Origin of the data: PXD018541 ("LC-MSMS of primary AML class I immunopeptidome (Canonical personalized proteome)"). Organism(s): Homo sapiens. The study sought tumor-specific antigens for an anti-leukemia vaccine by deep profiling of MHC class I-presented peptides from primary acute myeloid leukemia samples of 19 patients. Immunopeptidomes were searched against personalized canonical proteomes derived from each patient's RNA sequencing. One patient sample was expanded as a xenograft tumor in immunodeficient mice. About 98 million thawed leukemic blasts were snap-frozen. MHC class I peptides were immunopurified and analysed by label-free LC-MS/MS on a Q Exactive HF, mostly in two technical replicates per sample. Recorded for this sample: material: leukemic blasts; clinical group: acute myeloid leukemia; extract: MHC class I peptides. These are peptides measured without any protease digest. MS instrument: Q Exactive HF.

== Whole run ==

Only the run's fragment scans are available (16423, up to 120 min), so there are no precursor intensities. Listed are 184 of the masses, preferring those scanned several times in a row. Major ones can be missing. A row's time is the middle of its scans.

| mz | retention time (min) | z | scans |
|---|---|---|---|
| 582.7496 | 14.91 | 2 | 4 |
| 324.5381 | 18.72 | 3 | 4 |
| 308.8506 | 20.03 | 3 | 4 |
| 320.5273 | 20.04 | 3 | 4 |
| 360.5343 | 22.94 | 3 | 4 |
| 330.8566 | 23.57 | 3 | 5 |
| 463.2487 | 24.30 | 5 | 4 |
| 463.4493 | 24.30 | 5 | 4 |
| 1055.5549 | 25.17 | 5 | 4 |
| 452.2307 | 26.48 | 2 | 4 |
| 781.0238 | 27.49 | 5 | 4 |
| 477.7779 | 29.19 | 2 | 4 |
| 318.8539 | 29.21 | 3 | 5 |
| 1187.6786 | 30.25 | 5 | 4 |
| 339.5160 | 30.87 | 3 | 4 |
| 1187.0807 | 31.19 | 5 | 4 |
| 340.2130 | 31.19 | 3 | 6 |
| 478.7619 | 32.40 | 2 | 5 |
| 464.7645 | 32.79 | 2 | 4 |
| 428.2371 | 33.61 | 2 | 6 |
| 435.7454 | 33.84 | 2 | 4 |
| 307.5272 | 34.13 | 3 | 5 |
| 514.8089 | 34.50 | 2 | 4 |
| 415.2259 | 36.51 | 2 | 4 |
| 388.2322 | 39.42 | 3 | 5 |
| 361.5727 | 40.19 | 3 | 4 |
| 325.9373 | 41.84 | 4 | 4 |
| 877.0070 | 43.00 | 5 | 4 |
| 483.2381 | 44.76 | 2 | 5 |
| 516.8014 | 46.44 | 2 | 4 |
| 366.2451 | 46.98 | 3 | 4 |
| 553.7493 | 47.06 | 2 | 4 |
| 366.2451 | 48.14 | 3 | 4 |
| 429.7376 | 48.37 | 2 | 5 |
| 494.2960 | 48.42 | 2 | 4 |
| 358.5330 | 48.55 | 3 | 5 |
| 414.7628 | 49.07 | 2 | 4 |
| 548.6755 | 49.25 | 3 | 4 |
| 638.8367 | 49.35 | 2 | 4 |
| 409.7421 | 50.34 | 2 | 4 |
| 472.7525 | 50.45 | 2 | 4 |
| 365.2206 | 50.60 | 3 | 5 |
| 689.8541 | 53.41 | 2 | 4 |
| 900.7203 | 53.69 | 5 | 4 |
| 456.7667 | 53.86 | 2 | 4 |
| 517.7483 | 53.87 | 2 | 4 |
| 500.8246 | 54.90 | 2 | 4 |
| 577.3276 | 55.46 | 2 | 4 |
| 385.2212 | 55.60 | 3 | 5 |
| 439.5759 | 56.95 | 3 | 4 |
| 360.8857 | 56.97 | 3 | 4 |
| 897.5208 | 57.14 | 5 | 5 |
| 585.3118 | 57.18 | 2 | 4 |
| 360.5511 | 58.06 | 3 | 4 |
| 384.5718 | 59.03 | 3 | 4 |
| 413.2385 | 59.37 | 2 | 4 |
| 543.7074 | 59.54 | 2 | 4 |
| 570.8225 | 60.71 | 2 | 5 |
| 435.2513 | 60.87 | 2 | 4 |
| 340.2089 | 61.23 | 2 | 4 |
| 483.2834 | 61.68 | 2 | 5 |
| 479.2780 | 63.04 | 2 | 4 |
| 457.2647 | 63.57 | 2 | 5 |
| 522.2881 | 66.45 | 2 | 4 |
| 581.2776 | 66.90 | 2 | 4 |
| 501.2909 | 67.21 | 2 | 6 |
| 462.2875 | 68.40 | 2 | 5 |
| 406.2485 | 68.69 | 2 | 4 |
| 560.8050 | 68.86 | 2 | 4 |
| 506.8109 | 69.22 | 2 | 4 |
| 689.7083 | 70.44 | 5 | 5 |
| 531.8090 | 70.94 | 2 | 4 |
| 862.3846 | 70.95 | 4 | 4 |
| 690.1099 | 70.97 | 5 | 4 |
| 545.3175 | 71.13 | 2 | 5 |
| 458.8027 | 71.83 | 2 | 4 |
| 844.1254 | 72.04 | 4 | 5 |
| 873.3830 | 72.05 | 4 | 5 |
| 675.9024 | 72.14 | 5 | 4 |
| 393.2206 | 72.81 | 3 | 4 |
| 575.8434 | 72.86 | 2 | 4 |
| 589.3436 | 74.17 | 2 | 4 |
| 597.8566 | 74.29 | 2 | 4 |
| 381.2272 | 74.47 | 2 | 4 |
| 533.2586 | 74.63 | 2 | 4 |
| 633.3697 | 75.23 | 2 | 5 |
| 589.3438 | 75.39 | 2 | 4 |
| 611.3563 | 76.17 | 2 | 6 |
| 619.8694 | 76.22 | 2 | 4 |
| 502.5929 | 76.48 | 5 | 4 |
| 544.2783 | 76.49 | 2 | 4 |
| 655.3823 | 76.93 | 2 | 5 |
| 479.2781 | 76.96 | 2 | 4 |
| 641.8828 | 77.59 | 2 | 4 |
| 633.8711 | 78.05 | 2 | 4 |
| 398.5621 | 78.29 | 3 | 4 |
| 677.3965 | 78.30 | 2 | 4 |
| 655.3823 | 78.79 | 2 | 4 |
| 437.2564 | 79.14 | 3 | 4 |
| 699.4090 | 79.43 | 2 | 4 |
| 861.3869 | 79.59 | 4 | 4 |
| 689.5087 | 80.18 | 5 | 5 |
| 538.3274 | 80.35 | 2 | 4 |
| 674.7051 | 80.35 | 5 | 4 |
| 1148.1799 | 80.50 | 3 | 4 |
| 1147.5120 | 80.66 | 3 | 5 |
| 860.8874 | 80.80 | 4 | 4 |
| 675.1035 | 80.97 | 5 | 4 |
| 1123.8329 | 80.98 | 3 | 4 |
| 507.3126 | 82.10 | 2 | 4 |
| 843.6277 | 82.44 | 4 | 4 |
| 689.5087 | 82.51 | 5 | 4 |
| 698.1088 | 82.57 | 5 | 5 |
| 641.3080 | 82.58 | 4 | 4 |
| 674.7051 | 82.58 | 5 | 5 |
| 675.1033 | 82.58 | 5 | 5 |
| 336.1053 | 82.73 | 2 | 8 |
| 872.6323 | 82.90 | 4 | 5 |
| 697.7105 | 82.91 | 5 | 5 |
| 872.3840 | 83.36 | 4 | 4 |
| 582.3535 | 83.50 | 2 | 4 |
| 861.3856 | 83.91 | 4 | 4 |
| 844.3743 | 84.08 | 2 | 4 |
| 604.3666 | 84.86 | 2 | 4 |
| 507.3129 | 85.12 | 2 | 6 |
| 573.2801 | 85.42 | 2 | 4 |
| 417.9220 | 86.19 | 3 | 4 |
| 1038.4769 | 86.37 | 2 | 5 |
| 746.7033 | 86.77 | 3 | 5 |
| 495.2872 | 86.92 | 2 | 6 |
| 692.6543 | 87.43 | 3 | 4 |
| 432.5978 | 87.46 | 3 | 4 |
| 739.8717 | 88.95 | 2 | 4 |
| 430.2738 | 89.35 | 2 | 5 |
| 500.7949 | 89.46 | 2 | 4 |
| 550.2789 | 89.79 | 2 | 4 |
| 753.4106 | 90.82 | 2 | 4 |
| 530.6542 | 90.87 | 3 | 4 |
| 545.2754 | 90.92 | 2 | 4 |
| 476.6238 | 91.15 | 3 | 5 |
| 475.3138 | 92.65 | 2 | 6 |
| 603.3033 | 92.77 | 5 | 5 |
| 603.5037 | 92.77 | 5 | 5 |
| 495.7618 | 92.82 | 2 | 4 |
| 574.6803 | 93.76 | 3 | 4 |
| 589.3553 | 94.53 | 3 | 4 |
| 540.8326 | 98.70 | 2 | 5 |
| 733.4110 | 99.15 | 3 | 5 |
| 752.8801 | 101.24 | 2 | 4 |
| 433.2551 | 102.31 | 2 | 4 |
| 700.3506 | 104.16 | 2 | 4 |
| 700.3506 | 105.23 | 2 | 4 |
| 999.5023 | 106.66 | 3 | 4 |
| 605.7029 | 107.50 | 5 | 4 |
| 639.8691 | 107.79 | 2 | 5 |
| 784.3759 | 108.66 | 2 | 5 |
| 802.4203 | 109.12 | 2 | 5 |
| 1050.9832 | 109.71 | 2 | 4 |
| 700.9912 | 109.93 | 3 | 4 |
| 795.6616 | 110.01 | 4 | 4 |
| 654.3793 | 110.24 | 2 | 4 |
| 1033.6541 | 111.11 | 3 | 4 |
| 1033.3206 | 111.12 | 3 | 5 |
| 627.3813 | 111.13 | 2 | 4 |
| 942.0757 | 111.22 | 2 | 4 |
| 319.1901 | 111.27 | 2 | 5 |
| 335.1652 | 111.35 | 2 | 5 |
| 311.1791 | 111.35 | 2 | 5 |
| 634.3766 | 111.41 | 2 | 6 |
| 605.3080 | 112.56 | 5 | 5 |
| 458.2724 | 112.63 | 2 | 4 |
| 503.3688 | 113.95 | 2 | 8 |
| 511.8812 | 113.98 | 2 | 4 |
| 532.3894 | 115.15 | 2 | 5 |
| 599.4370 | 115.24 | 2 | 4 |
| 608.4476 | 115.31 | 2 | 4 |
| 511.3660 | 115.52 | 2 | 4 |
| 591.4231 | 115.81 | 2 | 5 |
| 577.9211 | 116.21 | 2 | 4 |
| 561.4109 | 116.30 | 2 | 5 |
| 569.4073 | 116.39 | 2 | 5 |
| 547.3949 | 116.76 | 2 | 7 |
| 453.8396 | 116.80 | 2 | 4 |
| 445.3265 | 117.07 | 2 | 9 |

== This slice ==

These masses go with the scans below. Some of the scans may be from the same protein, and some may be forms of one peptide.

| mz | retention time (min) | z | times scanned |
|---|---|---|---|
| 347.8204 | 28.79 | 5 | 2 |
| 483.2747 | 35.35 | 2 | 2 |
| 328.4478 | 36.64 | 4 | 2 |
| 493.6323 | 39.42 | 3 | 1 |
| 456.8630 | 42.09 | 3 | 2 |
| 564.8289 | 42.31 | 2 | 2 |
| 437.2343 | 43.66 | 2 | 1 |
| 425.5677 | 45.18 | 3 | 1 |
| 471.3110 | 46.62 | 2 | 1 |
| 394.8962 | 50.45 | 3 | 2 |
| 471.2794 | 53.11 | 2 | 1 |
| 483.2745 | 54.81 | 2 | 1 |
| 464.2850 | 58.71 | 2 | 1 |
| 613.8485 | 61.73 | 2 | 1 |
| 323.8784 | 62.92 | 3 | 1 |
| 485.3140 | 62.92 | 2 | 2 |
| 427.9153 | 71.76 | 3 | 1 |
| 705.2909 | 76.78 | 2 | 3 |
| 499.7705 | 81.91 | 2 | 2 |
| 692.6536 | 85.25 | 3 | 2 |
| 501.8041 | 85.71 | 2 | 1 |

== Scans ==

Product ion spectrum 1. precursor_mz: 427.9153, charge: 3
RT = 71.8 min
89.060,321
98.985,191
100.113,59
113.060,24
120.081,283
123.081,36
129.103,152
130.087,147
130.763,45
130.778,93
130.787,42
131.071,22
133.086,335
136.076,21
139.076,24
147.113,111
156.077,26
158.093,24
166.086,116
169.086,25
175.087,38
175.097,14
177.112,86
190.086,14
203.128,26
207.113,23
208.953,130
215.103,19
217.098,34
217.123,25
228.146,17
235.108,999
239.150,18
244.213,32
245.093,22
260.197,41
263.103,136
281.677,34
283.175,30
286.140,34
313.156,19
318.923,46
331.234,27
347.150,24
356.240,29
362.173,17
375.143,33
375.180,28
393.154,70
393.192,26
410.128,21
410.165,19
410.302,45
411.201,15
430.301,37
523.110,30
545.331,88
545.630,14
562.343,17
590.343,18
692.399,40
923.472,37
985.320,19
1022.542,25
Likeliest peptide: RAKSFFDVALK 0.99
Ions assigned: imm F at 120.081 | y1-H2O at 129.103 | y1-NH3 at 130.087 | y1 at 147.113 | y5 at 545.331 | y2 at 260.197 | y6 at 692.399 | y4 at 430.301 | b3 at 356.240 | y3 at 331.234 | b9 at 1022.542 | b5 at 590.343 | a5 at 562.343 | b2 at 228.146

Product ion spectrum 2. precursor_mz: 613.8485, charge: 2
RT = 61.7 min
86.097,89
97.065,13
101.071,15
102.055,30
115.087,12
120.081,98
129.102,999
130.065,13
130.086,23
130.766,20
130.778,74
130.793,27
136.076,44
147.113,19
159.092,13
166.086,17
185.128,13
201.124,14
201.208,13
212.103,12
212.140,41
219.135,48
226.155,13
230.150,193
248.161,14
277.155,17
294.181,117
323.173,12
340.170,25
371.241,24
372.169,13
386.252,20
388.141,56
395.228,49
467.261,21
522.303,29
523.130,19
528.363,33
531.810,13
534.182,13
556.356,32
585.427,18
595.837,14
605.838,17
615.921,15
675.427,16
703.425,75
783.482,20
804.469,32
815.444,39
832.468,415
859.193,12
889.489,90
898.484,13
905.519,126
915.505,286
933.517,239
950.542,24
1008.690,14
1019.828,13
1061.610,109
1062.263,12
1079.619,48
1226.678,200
Likeliest peptide: KTRGIFETKF 0.99
Ions assigned: b7 at 832.468 | b8-H2O at 915.505 | b8 at 933.517 | b2 at 230.150 | a8 at 905.519 | y2 at 294.181 | b9 at 1061.610 | imm F at 120.081 | imm L/I at 86.097 | b6 at 703.425 | y3 at 395.228 | b2-H2O at 212.140 | b7-NH3 at 815.444 | a5 at 528.363 | b5 at 556.356 | a7 at 804.469 | imm E at 102.055 | b9-H2O++ at 522.303 | b8++ at 467.261 | b3 at 386.252 | y1 at 166.086 | y2-NH3 at 277.155 | a6 at 675.427

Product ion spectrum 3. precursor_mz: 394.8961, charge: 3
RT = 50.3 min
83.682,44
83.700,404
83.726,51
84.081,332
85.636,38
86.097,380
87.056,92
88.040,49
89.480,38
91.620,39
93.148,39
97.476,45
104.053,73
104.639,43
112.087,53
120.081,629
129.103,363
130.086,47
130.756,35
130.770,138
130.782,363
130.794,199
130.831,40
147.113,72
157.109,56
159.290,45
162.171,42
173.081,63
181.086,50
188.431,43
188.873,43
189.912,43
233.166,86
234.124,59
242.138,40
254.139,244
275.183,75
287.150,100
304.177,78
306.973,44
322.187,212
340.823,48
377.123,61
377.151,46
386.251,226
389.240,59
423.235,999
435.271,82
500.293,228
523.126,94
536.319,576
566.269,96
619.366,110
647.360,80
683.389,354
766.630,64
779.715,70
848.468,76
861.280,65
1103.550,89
Likeliest peptide: RTKNFIFRT 0.99
Ions assigned: y3 at 423.235 | imm F at 120.081 | y4 at 536.319 | imm L/I at 86.097 | y5 at 683.389 | imm K-NH3 at 84.081 | b4 at 500.293 | b3 at 386.251 | a5 at 619.366 | imm N at 87.056 | b5 at 647.360 | internal-FR at 304.177 | imm R-NH3 at 112.087 | b4-NH3++ at 242.138

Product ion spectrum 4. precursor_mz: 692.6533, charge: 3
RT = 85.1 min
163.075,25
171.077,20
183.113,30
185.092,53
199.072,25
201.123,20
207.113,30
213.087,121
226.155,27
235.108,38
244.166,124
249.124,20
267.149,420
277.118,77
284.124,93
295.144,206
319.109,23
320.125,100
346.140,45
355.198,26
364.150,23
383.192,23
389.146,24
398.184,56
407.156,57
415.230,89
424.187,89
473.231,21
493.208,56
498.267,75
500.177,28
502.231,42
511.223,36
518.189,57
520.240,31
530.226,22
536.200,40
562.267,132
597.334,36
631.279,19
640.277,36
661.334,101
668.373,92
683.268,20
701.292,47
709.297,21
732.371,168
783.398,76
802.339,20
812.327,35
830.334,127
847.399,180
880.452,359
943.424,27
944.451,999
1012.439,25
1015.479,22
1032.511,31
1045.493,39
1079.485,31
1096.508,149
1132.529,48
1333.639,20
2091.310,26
Likeliest peptide: unidentified

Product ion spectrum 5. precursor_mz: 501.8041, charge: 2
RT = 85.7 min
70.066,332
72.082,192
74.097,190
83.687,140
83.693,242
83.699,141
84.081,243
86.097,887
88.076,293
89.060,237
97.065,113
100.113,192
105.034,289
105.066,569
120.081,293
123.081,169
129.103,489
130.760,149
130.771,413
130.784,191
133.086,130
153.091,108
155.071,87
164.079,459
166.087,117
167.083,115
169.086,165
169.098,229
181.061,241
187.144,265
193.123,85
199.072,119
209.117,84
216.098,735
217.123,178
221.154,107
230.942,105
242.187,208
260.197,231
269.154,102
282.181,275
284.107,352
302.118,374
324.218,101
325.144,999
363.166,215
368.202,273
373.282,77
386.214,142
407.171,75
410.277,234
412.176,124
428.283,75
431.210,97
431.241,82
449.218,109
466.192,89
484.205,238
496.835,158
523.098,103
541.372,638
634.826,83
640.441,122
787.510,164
Likeliest peptide: SQFVPALKI 0.99
Ions assigned: imm L/I at 86.097 | b2 at 216.098 | y5 at 541.372 | imm P at 70.066 | imm F at 120.081 | internal-PAL at 282.181 | imm K-NH3 at 84.081 | internal-PALK at 410.277 | y2 at 260.197 | b3 at 363.166 | y2-H2O at 242.187 | imm V at 72.082 | y7 at 787.510 | y6 at 640.441 | b2-NH3 at 199.072 | y3 at 373.282

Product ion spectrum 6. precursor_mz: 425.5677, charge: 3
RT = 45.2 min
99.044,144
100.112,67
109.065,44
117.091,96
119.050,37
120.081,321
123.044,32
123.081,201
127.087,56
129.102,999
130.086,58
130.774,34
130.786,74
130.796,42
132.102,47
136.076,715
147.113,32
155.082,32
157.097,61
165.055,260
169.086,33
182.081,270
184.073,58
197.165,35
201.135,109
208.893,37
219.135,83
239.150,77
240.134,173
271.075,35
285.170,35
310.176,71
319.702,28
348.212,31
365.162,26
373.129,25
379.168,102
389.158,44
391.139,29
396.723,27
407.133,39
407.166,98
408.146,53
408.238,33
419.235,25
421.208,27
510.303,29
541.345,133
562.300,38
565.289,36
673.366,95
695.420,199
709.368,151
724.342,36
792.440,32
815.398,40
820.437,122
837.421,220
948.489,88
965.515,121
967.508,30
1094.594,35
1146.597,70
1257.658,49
Likeliest peptide: KIREYFQKY 0.99
Ions assigned: imm Y at 136.076 | imm F at 120.081 | y1 at 182.081 | b6-NH3 at 820.437 | b7 at 965.515 | b5-NH3 at 673.366 | b7-NH3 at 948.489 | y2 at 310.176 | y8 at 1146.597 | internal-IREY at 562.300 | y8-NH3++ at 565.289 | b4-NH3 at 510.303 | y3-NH3 at 421.208 | b6++ at 419.235

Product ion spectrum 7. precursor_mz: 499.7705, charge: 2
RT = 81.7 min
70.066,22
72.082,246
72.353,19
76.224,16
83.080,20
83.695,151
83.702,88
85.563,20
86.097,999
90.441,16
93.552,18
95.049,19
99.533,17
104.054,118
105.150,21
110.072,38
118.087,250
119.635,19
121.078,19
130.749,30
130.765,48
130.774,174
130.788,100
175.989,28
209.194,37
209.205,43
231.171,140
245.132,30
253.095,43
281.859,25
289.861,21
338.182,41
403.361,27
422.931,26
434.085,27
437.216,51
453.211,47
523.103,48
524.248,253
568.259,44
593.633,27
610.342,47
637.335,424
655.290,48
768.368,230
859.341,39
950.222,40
Likeliest peptide: SLHDAIMIV 0.99
Ions assigned: imm L/I at 86.097 | b6 at 637.335 | b5 at 524.248 | y1 at 118.087 | imm V at 72.082 | b7 at 768.368 | y2 at 231.171 | imm M at 104.054 | internal-LHDA at 437.216 | b4 at 453.211 | internal-HD at 253.095 | b3 at 338.182 | imm H at 110.072 | internal-IM at 245.132

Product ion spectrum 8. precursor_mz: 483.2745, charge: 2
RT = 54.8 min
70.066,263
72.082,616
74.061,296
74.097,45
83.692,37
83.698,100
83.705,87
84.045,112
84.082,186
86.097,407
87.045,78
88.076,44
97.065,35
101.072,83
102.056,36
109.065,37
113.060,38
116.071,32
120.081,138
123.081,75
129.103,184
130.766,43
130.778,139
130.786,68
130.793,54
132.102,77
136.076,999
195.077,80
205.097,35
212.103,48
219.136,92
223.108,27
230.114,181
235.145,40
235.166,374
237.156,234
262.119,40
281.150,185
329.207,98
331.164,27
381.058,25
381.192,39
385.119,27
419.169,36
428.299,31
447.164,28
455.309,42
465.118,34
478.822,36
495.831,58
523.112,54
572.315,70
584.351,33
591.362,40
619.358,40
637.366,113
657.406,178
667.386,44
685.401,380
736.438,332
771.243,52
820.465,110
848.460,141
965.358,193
Likeliest peptide: TQVRSLYV 0.99
Ions assigned: imm Y at 136.076 | imm V at 72.082 | imm L/I at 86.097 | b6 at 685.401 | y6 at 736.438 | a1 at 74.061 | y2 at 281.150 | b2 at 230.114 | a6 at 657.406 | b7 at 848.460 | y5 at 637.366 | imm Q-NH3 at 84.045 | a7 at 820.465 | imm Q at 101.072 | b5 at 572.315 | b2-H2O at 212.103 | b6-H2O at 667.386 | y5-H2O at 619.358

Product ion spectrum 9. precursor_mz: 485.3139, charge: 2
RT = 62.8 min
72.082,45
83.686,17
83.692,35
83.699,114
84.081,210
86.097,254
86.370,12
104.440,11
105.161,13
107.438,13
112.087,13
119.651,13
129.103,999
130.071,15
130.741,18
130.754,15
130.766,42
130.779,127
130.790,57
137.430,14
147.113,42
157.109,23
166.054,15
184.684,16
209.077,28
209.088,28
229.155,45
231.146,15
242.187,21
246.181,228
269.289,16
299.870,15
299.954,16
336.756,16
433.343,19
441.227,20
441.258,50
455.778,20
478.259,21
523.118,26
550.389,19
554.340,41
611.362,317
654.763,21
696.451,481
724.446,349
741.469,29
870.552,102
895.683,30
Likeliest peptide: RQGVLGIKV 0.95
Ions assigned: a7 at 696.451 | b7 at 724.446 | b6 at 611.362 | imm L/I at 86.097 | y2 at 246.181 | imm K-NH3 at 84.081 | b4 at 441.258 | imm V at 72.082 | y2-NH3 at 229.155 | b5 at 554.340 | imm R-NH3 at 112.087

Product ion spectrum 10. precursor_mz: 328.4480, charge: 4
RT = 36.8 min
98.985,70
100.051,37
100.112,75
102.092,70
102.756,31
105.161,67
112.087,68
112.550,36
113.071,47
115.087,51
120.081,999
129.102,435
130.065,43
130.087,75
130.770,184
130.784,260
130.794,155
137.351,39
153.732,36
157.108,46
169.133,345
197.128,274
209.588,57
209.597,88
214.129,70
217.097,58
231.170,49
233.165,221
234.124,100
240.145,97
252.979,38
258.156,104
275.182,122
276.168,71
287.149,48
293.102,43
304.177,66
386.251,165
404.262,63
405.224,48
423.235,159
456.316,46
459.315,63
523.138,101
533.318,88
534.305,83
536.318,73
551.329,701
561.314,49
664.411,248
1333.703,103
Relative to scan 3, this peptide measures about 128.10 Da heavier. Recurring here: scan 3's b3. Shifted by that mass: scan 3's y3 to 551.329 (y4 here), y4 to 664.411 (y5 here).
Likeliest peptide: RTKNFIFRTK 0.99
Ions assigned: imm F at 120.081 | y4 at 551.329 | y1-H2O at 129.102 | y5 at 664.411 | b3 at 386.251 | b2 at 258.156 | b2-H2O at 240.145 | y4-H2O at 533.318 | y4-NH3 at 534.305 | y1-NH3 at 130.087 | y4++ at 276.168 | imm R-NH3 at 112.087 | internal-FR at 304.177 | y3 at 404.262 | internal-FRT at 405.224

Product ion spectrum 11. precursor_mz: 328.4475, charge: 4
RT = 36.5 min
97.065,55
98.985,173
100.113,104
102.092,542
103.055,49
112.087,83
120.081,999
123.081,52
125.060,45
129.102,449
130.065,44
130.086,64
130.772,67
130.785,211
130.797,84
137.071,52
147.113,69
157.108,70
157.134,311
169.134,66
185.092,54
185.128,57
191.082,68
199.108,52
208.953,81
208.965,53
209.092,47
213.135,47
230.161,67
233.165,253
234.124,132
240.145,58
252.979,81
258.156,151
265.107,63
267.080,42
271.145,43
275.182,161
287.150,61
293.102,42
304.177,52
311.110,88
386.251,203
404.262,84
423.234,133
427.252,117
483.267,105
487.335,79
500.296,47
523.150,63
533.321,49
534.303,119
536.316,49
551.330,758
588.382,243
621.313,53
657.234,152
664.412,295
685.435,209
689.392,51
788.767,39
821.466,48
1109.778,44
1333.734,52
The same precursor as scan 10 and at about the same time. Shared peaks include that scan's b2, b3, y3, y4 and y5.
Likeliest peptide: RTKNFIFRTK 0.99
Ions assigned: imm F at 120.081 | y4 at 551.330 | y1-H2O at 129.102 | y5 at 664.412 | b3 at 386.251 | b2 at 258.156 | y4-NH3 at 534.303 | b4-NH3 at 483.267 | y3 at 404.262 | imm R-NH3 at 112.087 | y1 at 147.113 | a2 at 230.161 | y1-NH3 at 130.086 | b2-H2O at 240.145 | y4-H2O at 533.321 | b4 at 500.296

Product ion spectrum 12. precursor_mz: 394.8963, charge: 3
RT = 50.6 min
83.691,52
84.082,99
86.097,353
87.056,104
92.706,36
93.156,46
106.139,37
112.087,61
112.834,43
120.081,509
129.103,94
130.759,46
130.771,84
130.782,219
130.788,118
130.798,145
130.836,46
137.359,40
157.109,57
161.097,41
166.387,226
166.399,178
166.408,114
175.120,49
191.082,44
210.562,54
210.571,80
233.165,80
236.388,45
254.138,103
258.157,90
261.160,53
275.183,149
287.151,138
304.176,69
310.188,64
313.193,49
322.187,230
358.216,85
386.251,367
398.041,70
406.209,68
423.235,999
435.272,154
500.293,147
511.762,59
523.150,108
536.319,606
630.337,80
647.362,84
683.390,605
The same precursor as scan 3 and at about the same time. The peaks in common include scan 3's b3, b4, b5, y3, y4 and y5.
Likeliest peptide: RTKNFIFRT 0.99
Ions assigned: y3 at 423.235 | y4 at 536.319 | y5 at 683.390 | imm F at 120.081 | b3 at 386.251 | imm L/I at 86.097 | b4 at 500.293 | imm N at 87.056 | imm K-NH3 at 84.082 | b2 at 258.157 | b5 at 647.362 | b5-NH3 at 630.337 | internal-FI-CO at 233.165 | internal-FR at 304.176 | y3-NH3 at 406.209 | imm R-NH3 at 112.087 | internal-FI at 261.160

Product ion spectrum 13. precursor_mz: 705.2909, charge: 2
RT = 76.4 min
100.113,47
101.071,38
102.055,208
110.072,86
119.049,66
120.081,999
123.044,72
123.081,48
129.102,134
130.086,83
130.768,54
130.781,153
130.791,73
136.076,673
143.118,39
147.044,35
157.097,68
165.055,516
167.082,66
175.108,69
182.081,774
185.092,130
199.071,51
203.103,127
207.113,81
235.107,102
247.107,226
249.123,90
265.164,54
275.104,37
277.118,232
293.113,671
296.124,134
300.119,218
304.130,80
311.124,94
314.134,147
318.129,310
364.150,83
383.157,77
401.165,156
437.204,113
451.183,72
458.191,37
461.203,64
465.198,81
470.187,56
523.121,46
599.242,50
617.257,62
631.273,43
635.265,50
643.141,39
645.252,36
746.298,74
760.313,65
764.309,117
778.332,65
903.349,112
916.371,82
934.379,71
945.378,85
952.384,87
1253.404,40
Likeliest peptide: TTDFPSESSFEY 0.99
Ions assigned: imm F at 120.081 | y1 at 182.081 | imm Y at 136.076 | y2-H2O at 293.113 | b3 at 318.129 | internal-FE at 277.118 | b3-H2O at 300.119 | imm E at 102.055 | internal-PSES at 401.165 | internal-PSE at 314.134 | internal-PSE-H2O at 296.124 | b2-H2O at 185.092 | b2 at 203.103 | a4 at 437.204 | internal-SF at 235.107 | y2 at 311.124 | internal-FE-CO at 249.123 | b9 at 952.384 | y8 at 945.378 | internal-TDF at 364.150 | internal-SF-CO at 207.113 | b4 at 465.198 | internal-ESSF at 451.183 | b9-H2O at 934.379 | a2 at 175.108 | b7 at 778.332 | b7-H2O at 760.313 | internal-TDFP at 461.203 | internal-PSESSF at 635.265 | b6-H2O at 631.273 | y3 at 458.191

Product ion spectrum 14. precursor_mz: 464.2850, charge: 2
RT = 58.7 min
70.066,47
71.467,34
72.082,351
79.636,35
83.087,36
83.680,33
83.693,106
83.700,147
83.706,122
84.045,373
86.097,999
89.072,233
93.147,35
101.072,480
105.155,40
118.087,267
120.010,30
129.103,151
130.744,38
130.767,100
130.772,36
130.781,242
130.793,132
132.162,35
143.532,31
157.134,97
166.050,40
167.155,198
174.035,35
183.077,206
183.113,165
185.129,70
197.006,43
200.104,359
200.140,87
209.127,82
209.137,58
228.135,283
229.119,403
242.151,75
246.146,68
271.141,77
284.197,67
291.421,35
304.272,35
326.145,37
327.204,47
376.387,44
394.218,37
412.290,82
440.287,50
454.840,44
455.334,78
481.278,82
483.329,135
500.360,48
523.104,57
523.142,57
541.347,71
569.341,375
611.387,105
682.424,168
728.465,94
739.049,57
Likeliest peptide: AQAKGLIQV 0.99
Ions assigned: imm L/I at 86.097 | imm Q at 101.072 | y2-NH3 at 229.119 | b6 at 569.341 | imm Q-NH3 at 84.045 | b2 at 200.104 | imm V at 72.082 | y2-H2O at 228.135 | y1 at 118.087 | b2-NH3 at 183.077 | b7 at 682.424 | y7 at 728.465 | internal-AK at 200.140 | internal-KGLI at 412.290 | b3 at 271.141 | internal-IQ at 242.151 | a6 at 541.347 | y2 at 246.146 | internal-GLI at 284.197

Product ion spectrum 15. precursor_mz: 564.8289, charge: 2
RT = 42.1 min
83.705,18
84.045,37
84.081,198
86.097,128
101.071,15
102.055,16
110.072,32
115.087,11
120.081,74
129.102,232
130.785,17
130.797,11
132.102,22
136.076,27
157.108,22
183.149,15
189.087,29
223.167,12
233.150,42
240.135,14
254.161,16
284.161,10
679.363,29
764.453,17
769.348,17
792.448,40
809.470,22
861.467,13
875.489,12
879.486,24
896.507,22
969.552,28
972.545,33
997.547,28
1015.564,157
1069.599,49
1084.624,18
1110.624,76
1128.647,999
Likeliest peptide: RPRAGASISTL 0.99
Ions assigned: prec at 1128.647 | imm L/I at 86.097 | y2 at 233.150 | b8-NH3 at 792.448 | y10 at 972.545 | b7-NH3 at 679.363 | b10 at 997.547 | a10 at 969.552 | b9-NH3 at 879.486 | b8 at 809.470 | y1 at 132.102 | b9 at 896.507 | b2 at 254.161 | y9 at 875.489

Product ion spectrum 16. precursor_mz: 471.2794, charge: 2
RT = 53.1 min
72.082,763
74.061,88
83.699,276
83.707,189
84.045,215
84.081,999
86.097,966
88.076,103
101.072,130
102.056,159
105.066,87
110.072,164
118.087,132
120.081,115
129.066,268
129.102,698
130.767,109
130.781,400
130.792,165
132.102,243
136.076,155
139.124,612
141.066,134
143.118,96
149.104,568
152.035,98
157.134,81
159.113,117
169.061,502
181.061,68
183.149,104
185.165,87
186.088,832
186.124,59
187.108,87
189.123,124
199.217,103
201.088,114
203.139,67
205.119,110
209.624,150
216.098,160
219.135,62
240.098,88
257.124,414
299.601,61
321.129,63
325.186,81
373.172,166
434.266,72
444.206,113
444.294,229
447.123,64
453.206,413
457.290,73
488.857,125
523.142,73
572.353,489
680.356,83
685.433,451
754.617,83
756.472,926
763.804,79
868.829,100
Likeliest peptide: GQALQRVGI 0.99
Ions assigned: imm L/I at 86.097 | y7 at 756.472 | b2 at 186.088 | imm V at 72.082 | b2-NH3 at 169.061 | y5 at 572.353 | y6 at 685.433 | b3 at 257.124 | y1 at 132.102 | y4 at 444.294 | imm Q-NH3 at 84.045 | imm Q at 101.072 | y2 at 189.123 | b3-NH3 at 240.098

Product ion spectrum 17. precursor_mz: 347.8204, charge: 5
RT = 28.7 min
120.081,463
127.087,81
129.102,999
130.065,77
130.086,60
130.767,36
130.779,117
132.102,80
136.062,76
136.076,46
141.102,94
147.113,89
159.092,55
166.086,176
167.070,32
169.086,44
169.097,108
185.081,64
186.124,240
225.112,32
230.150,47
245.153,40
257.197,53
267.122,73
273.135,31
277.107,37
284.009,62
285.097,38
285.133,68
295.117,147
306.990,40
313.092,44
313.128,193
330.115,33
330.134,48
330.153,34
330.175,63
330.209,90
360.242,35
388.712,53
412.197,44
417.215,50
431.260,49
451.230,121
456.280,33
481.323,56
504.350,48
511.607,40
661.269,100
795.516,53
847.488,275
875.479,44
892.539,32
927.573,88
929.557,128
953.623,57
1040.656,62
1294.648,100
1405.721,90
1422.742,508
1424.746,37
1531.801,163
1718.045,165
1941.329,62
Likeliest peptide: KNWLKKFASKTKKK 0.60
Ions assigned: y1-H2O at 129.102 | imm F at 120.081 | y1 at 147.113 | b7-H2O at 927.573 | y1-NH3 at 130.086 | imm W at 159.092 | y2-H2O at 257.197 | y4 at 504.350 | b3-NH3 at 412.197 | y6++ at 360.242

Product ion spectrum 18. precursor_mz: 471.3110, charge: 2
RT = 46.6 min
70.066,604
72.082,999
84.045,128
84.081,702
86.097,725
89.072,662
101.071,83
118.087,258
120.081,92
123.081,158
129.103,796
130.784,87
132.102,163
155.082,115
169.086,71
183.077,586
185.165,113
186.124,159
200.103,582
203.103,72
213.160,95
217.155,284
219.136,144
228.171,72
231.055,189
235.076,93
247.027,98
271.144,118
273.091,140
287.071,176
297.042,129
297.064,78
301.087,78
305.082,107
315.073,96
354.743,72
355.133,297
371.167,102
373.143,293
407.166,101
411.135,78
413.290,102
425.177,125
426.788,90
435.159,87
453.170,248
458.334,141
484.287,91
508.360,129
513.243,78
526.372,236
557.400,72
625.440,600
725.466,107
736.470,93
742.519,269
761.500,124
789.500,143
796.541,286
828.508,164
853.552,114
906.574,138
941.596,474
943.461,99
Likeliest peptide: AQGKVKLVV 0.99
Ions assigned: imm V at 72.082 | imm L/I at 86.097 | imm K-NH3 at 84.081 | b2-NH3 at 183.077 | b2 at 200.103 | y2 at 217.155 | y7 at 742.519 | y1 at 118.087 | y4 at 458.334 | imm Q-NH3 at 84.045 | y8-NH3 at 853.552 | b7 at 725.466 | internal-GKVK at 413.290 | b5 at 484.287 | imm Q at 101.071 | y5 at 557.400

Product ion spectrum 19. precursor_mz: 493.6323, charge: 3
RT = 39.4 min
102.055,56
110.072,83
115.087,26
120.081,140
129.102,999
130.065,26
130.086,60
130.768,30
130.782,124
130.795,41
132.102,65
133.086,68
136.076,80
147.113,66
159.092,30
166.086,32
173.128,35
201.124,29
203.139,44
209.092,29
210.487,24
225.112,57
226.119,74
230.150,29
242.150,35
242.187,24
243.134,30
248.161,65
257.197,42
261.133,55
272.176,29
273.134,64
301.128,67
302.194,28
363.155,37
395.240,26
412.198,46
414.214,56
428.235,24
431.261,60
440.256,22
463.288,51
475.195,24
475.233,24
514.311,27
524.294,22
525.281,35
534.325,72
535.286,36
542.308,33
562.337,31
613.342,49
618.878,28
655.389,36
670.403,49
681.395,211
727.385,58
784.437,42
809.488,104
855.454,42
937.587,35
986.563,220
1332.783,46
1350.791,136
Likeliest peptide: KNWLKKFASKTK 0.99
Ions assigned: y1-H2O at 129.102 | y6 at 681.395 | imm F at 120.081 | y11 at 1350.791 | y7 at 809.488 | b2-NH3 at 226.119 | y5 at 534.325 | y1 at 147.113 | y2 at 248.161 | y1-NH3 at 130.086 | internal-NWL at 414.214 | y4 at 463.288 | b5 at 670.403 | b11 at 1332.783 | b3-NH3 at 412.198 | y8 at 937.587 | b4-NH3 at 525.281 | b4 at 542.308 | imm W at 159.092 | y2-H2O at 230.150 | y10++ at 618.878 | a4 at 514.311 | b4-H2O at 524.294

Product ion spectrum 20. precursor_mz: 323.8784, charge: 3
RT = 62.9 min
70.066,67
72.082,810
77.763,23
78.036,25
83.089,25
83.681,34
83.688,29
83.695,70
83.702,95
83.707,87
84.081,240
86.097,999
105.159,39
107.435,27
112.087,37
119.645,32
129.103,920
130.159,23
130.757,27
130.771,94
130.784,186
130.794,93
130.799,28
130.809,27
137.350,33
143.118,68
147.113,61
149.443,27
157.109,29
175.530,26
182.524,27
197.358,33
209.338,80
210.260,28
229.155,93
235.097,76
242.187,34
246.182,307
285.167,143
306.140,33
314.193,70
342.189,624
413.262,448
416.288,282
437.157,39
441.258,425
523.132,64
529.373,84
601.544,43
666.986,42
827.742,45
Likeliest peptide: RQGVLGIKV 0.99
Ions assigned: imm L/I at 86.097 | imm V at 72.082 | b3 at 342.189 | a4 at 413.262 | b4 at 441.258 | y2 at 246.182 | y4 at 416.288 | imm K-NH3 at 84.081 | b2 at 285.167 | y2-NH3 at 229.155 | y5 at 529.373 | a3 at 314.193 | imm R-NH3 at 112.087 | internal-IK at 242.187

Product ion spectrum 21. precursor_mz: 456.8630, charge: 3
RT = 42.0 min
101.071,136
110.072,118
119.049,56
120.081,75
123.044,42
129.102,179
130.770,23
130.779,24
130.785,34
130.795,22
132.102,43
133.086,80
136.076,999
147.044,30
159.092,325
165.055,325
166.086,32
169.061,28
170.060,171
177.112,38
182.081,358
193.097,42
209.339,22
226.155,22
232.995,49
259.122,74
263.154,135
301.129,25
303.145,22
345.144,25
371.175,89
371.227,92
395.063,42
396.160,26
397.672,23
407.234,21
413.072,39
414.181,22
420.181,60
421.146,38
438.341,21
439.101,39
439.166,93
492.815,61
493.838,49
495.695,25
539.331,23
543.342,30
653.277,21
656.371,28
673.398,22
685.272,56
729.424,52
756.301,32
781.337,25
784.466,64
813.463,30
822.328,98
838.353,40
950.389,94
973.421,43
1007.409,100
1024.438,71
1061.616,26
Likeliest peptide: WSQHYHQGYY 0.80
Ions assigned: imm Y at 136.076 | y1 at 182.081 | imm W at 159.092 | imm Q at 101.071 | imm H at 110.072 | b8-NH3 at 1007.409 | b6-NH3 at 822.328 | b7-NH3 at 950.389 | b8 at 1024.438 | b6++ at 420.181 | b5-NH3 at 685.272 | internal-HY at 301.129 | y2 at 345.144

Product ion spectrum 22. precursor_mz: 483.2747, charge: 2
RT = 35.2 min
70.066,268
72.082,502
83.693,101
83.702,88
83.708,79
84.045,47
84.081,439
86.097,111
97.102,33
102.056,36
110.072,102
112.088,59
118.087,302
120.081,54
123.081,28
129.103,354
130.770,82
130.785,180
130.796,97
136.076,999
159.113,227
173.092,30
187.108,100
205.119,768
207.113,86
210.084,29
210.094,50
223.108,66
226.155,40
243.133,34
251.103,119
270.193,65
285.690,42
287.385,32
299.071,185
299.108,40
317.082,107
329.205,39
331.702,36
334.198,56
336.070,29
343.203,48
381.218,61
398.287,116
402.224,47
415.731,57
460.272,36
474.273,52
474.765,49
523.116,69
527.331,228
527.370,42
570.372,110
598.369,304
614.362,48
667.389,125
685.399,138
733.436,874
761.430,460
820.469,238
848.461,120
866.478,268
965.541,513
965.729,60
Likeliest peptide: RLKEAYSV 0.99
Ions assigned: imm Y at 136.076 | a6 at 733.436 | y2 at 205.119 | prec at 965.541 | imm V at 72.082 | b6 at 761.430 | imm K-NH3 at 84.081 | b5 at 598.369 | y1 at 118.087 | a7 at 820.469 | b4 at 527.331 | b7 at 848.461 | internal-YS at 251.103 | b3 at 398.287 | imm L/I at 86.097 | a5 at 570.372 | y2-H2O at 187.108 | internal-YS-CO at 223.108 | b2 at 270.193 | b6++ at 381.218 | imm R-NH3 at 112.088 | b7-H2O++ at 415.731 | prec-H2O++ at 474.273 | prec-NH3++ at 474.765 | imm E-H2O at 84.045 | imm E at 102.056

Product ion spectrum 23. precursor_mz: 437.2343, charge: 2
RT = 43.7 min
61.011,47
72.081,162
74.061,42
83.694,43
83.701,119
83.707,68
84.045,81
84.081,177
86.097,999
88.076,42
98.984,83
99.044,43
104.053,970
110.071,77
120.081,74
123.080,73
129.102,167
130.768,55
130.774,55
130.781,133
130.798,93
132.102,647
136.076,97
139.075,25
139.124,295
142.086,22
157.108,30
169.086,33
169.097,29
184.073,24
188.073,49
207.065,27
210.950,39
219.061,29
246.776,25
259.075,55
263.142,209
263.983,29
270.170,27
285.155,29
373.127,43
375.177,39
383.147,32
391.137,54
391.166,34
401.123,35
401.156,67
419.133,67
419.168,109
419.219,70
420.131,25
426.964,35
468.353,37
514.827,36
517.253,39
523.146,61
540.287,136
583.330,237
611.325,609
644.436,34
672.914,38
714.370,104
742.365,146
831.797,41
Likeliest peptide: RPASAGAML 0.50
Ions assigned: imm L/I at 86.097 | imm M at 104.053 | y1 at 132.102 | b7 at 611.325 | a7 at 583.330 | y2 at 263.142 | b8 at 742.365 | b6 at 540.287 | a8 at 714.370 | internal-PA at 169.097

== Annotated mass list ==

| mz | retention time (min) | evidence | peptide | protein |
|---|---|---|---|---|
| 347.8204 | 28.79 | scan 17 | KNWLKKFASKTKKK (uncertain) | RBFA, if the peptide is right |
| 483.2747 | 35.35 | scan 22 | RLKEAYSV | PRPF8 |
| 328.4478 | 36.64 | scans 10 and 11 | RTKNFIFRTK | AHR |
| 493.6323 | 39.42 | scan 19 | KNWLKKFASKTK | RBFA |
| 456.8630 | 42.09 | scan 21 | WSQHYHQGYY (uncertain) | HNRNPU, if the peptide is right |
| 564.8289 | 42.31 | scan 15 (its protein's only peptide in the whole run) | RPRAGASISTL | DCTN4 (rests on one peptide) |
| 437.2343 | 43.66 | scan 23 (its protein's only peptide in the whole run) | RPASAGAML (uncertain) | MEF2D, if the peptide is right (rests on one peptide) |
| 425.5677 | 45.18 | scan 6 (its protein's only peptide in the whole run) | KIREYFQKY | SKA3 (rests on one peptide) |
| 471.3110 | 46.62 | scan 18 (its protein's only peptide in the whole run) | AQGKVKLVV | LIN7C (rests on one peptide) |
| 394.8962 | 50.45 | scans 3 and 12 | RTKNFIFRT | AHR |
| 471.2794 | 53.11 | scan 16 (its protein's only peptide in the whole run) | GQALQRVGI | TPSB2 (or a close relative) (rests on one peptide) |
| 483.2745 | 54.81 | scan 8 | TQVRSLYV | TASL |
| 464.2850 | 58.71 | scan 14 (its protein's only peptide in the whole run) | AQAKGLIQV | SATB1 (rests on one peptide) |
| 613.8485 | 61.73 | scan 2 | KTRGIFETKF | HK1 (or a close relative) |
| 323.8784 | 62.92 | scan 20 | RQGVLGIKV | RPS3 |
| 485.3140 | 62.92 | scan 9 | RQGVLGIKV | RPS3 |
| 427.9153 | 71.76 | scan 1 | RAKSFFDVALK | AHR |
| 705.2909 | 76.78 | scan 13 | TTDFPSESSFEY | TASL |
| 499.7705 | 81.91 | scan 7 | SLHDAIMIV | CCT7 |
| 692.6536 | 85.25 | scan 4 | not assigned | - |
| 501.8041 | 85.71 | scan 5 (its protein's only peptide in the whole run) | SQFVPALKI | ATP9B (rests on one peptide) |

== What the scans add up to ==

- Scans 1, 3, 10, 11 and 12: 3 peptides of Aryl hydrocarbon receptor (AHR, P35869). These scans cover residues 78-88 and 281-290 of its 848 residues.
- Scans 8 and 13: 2 peptides of TLR adapter interacting with SLC15A4 on the lysosome (TASL, Q9HAI6). These scans cover residues 49-56 and 141-152 of its 301 residues.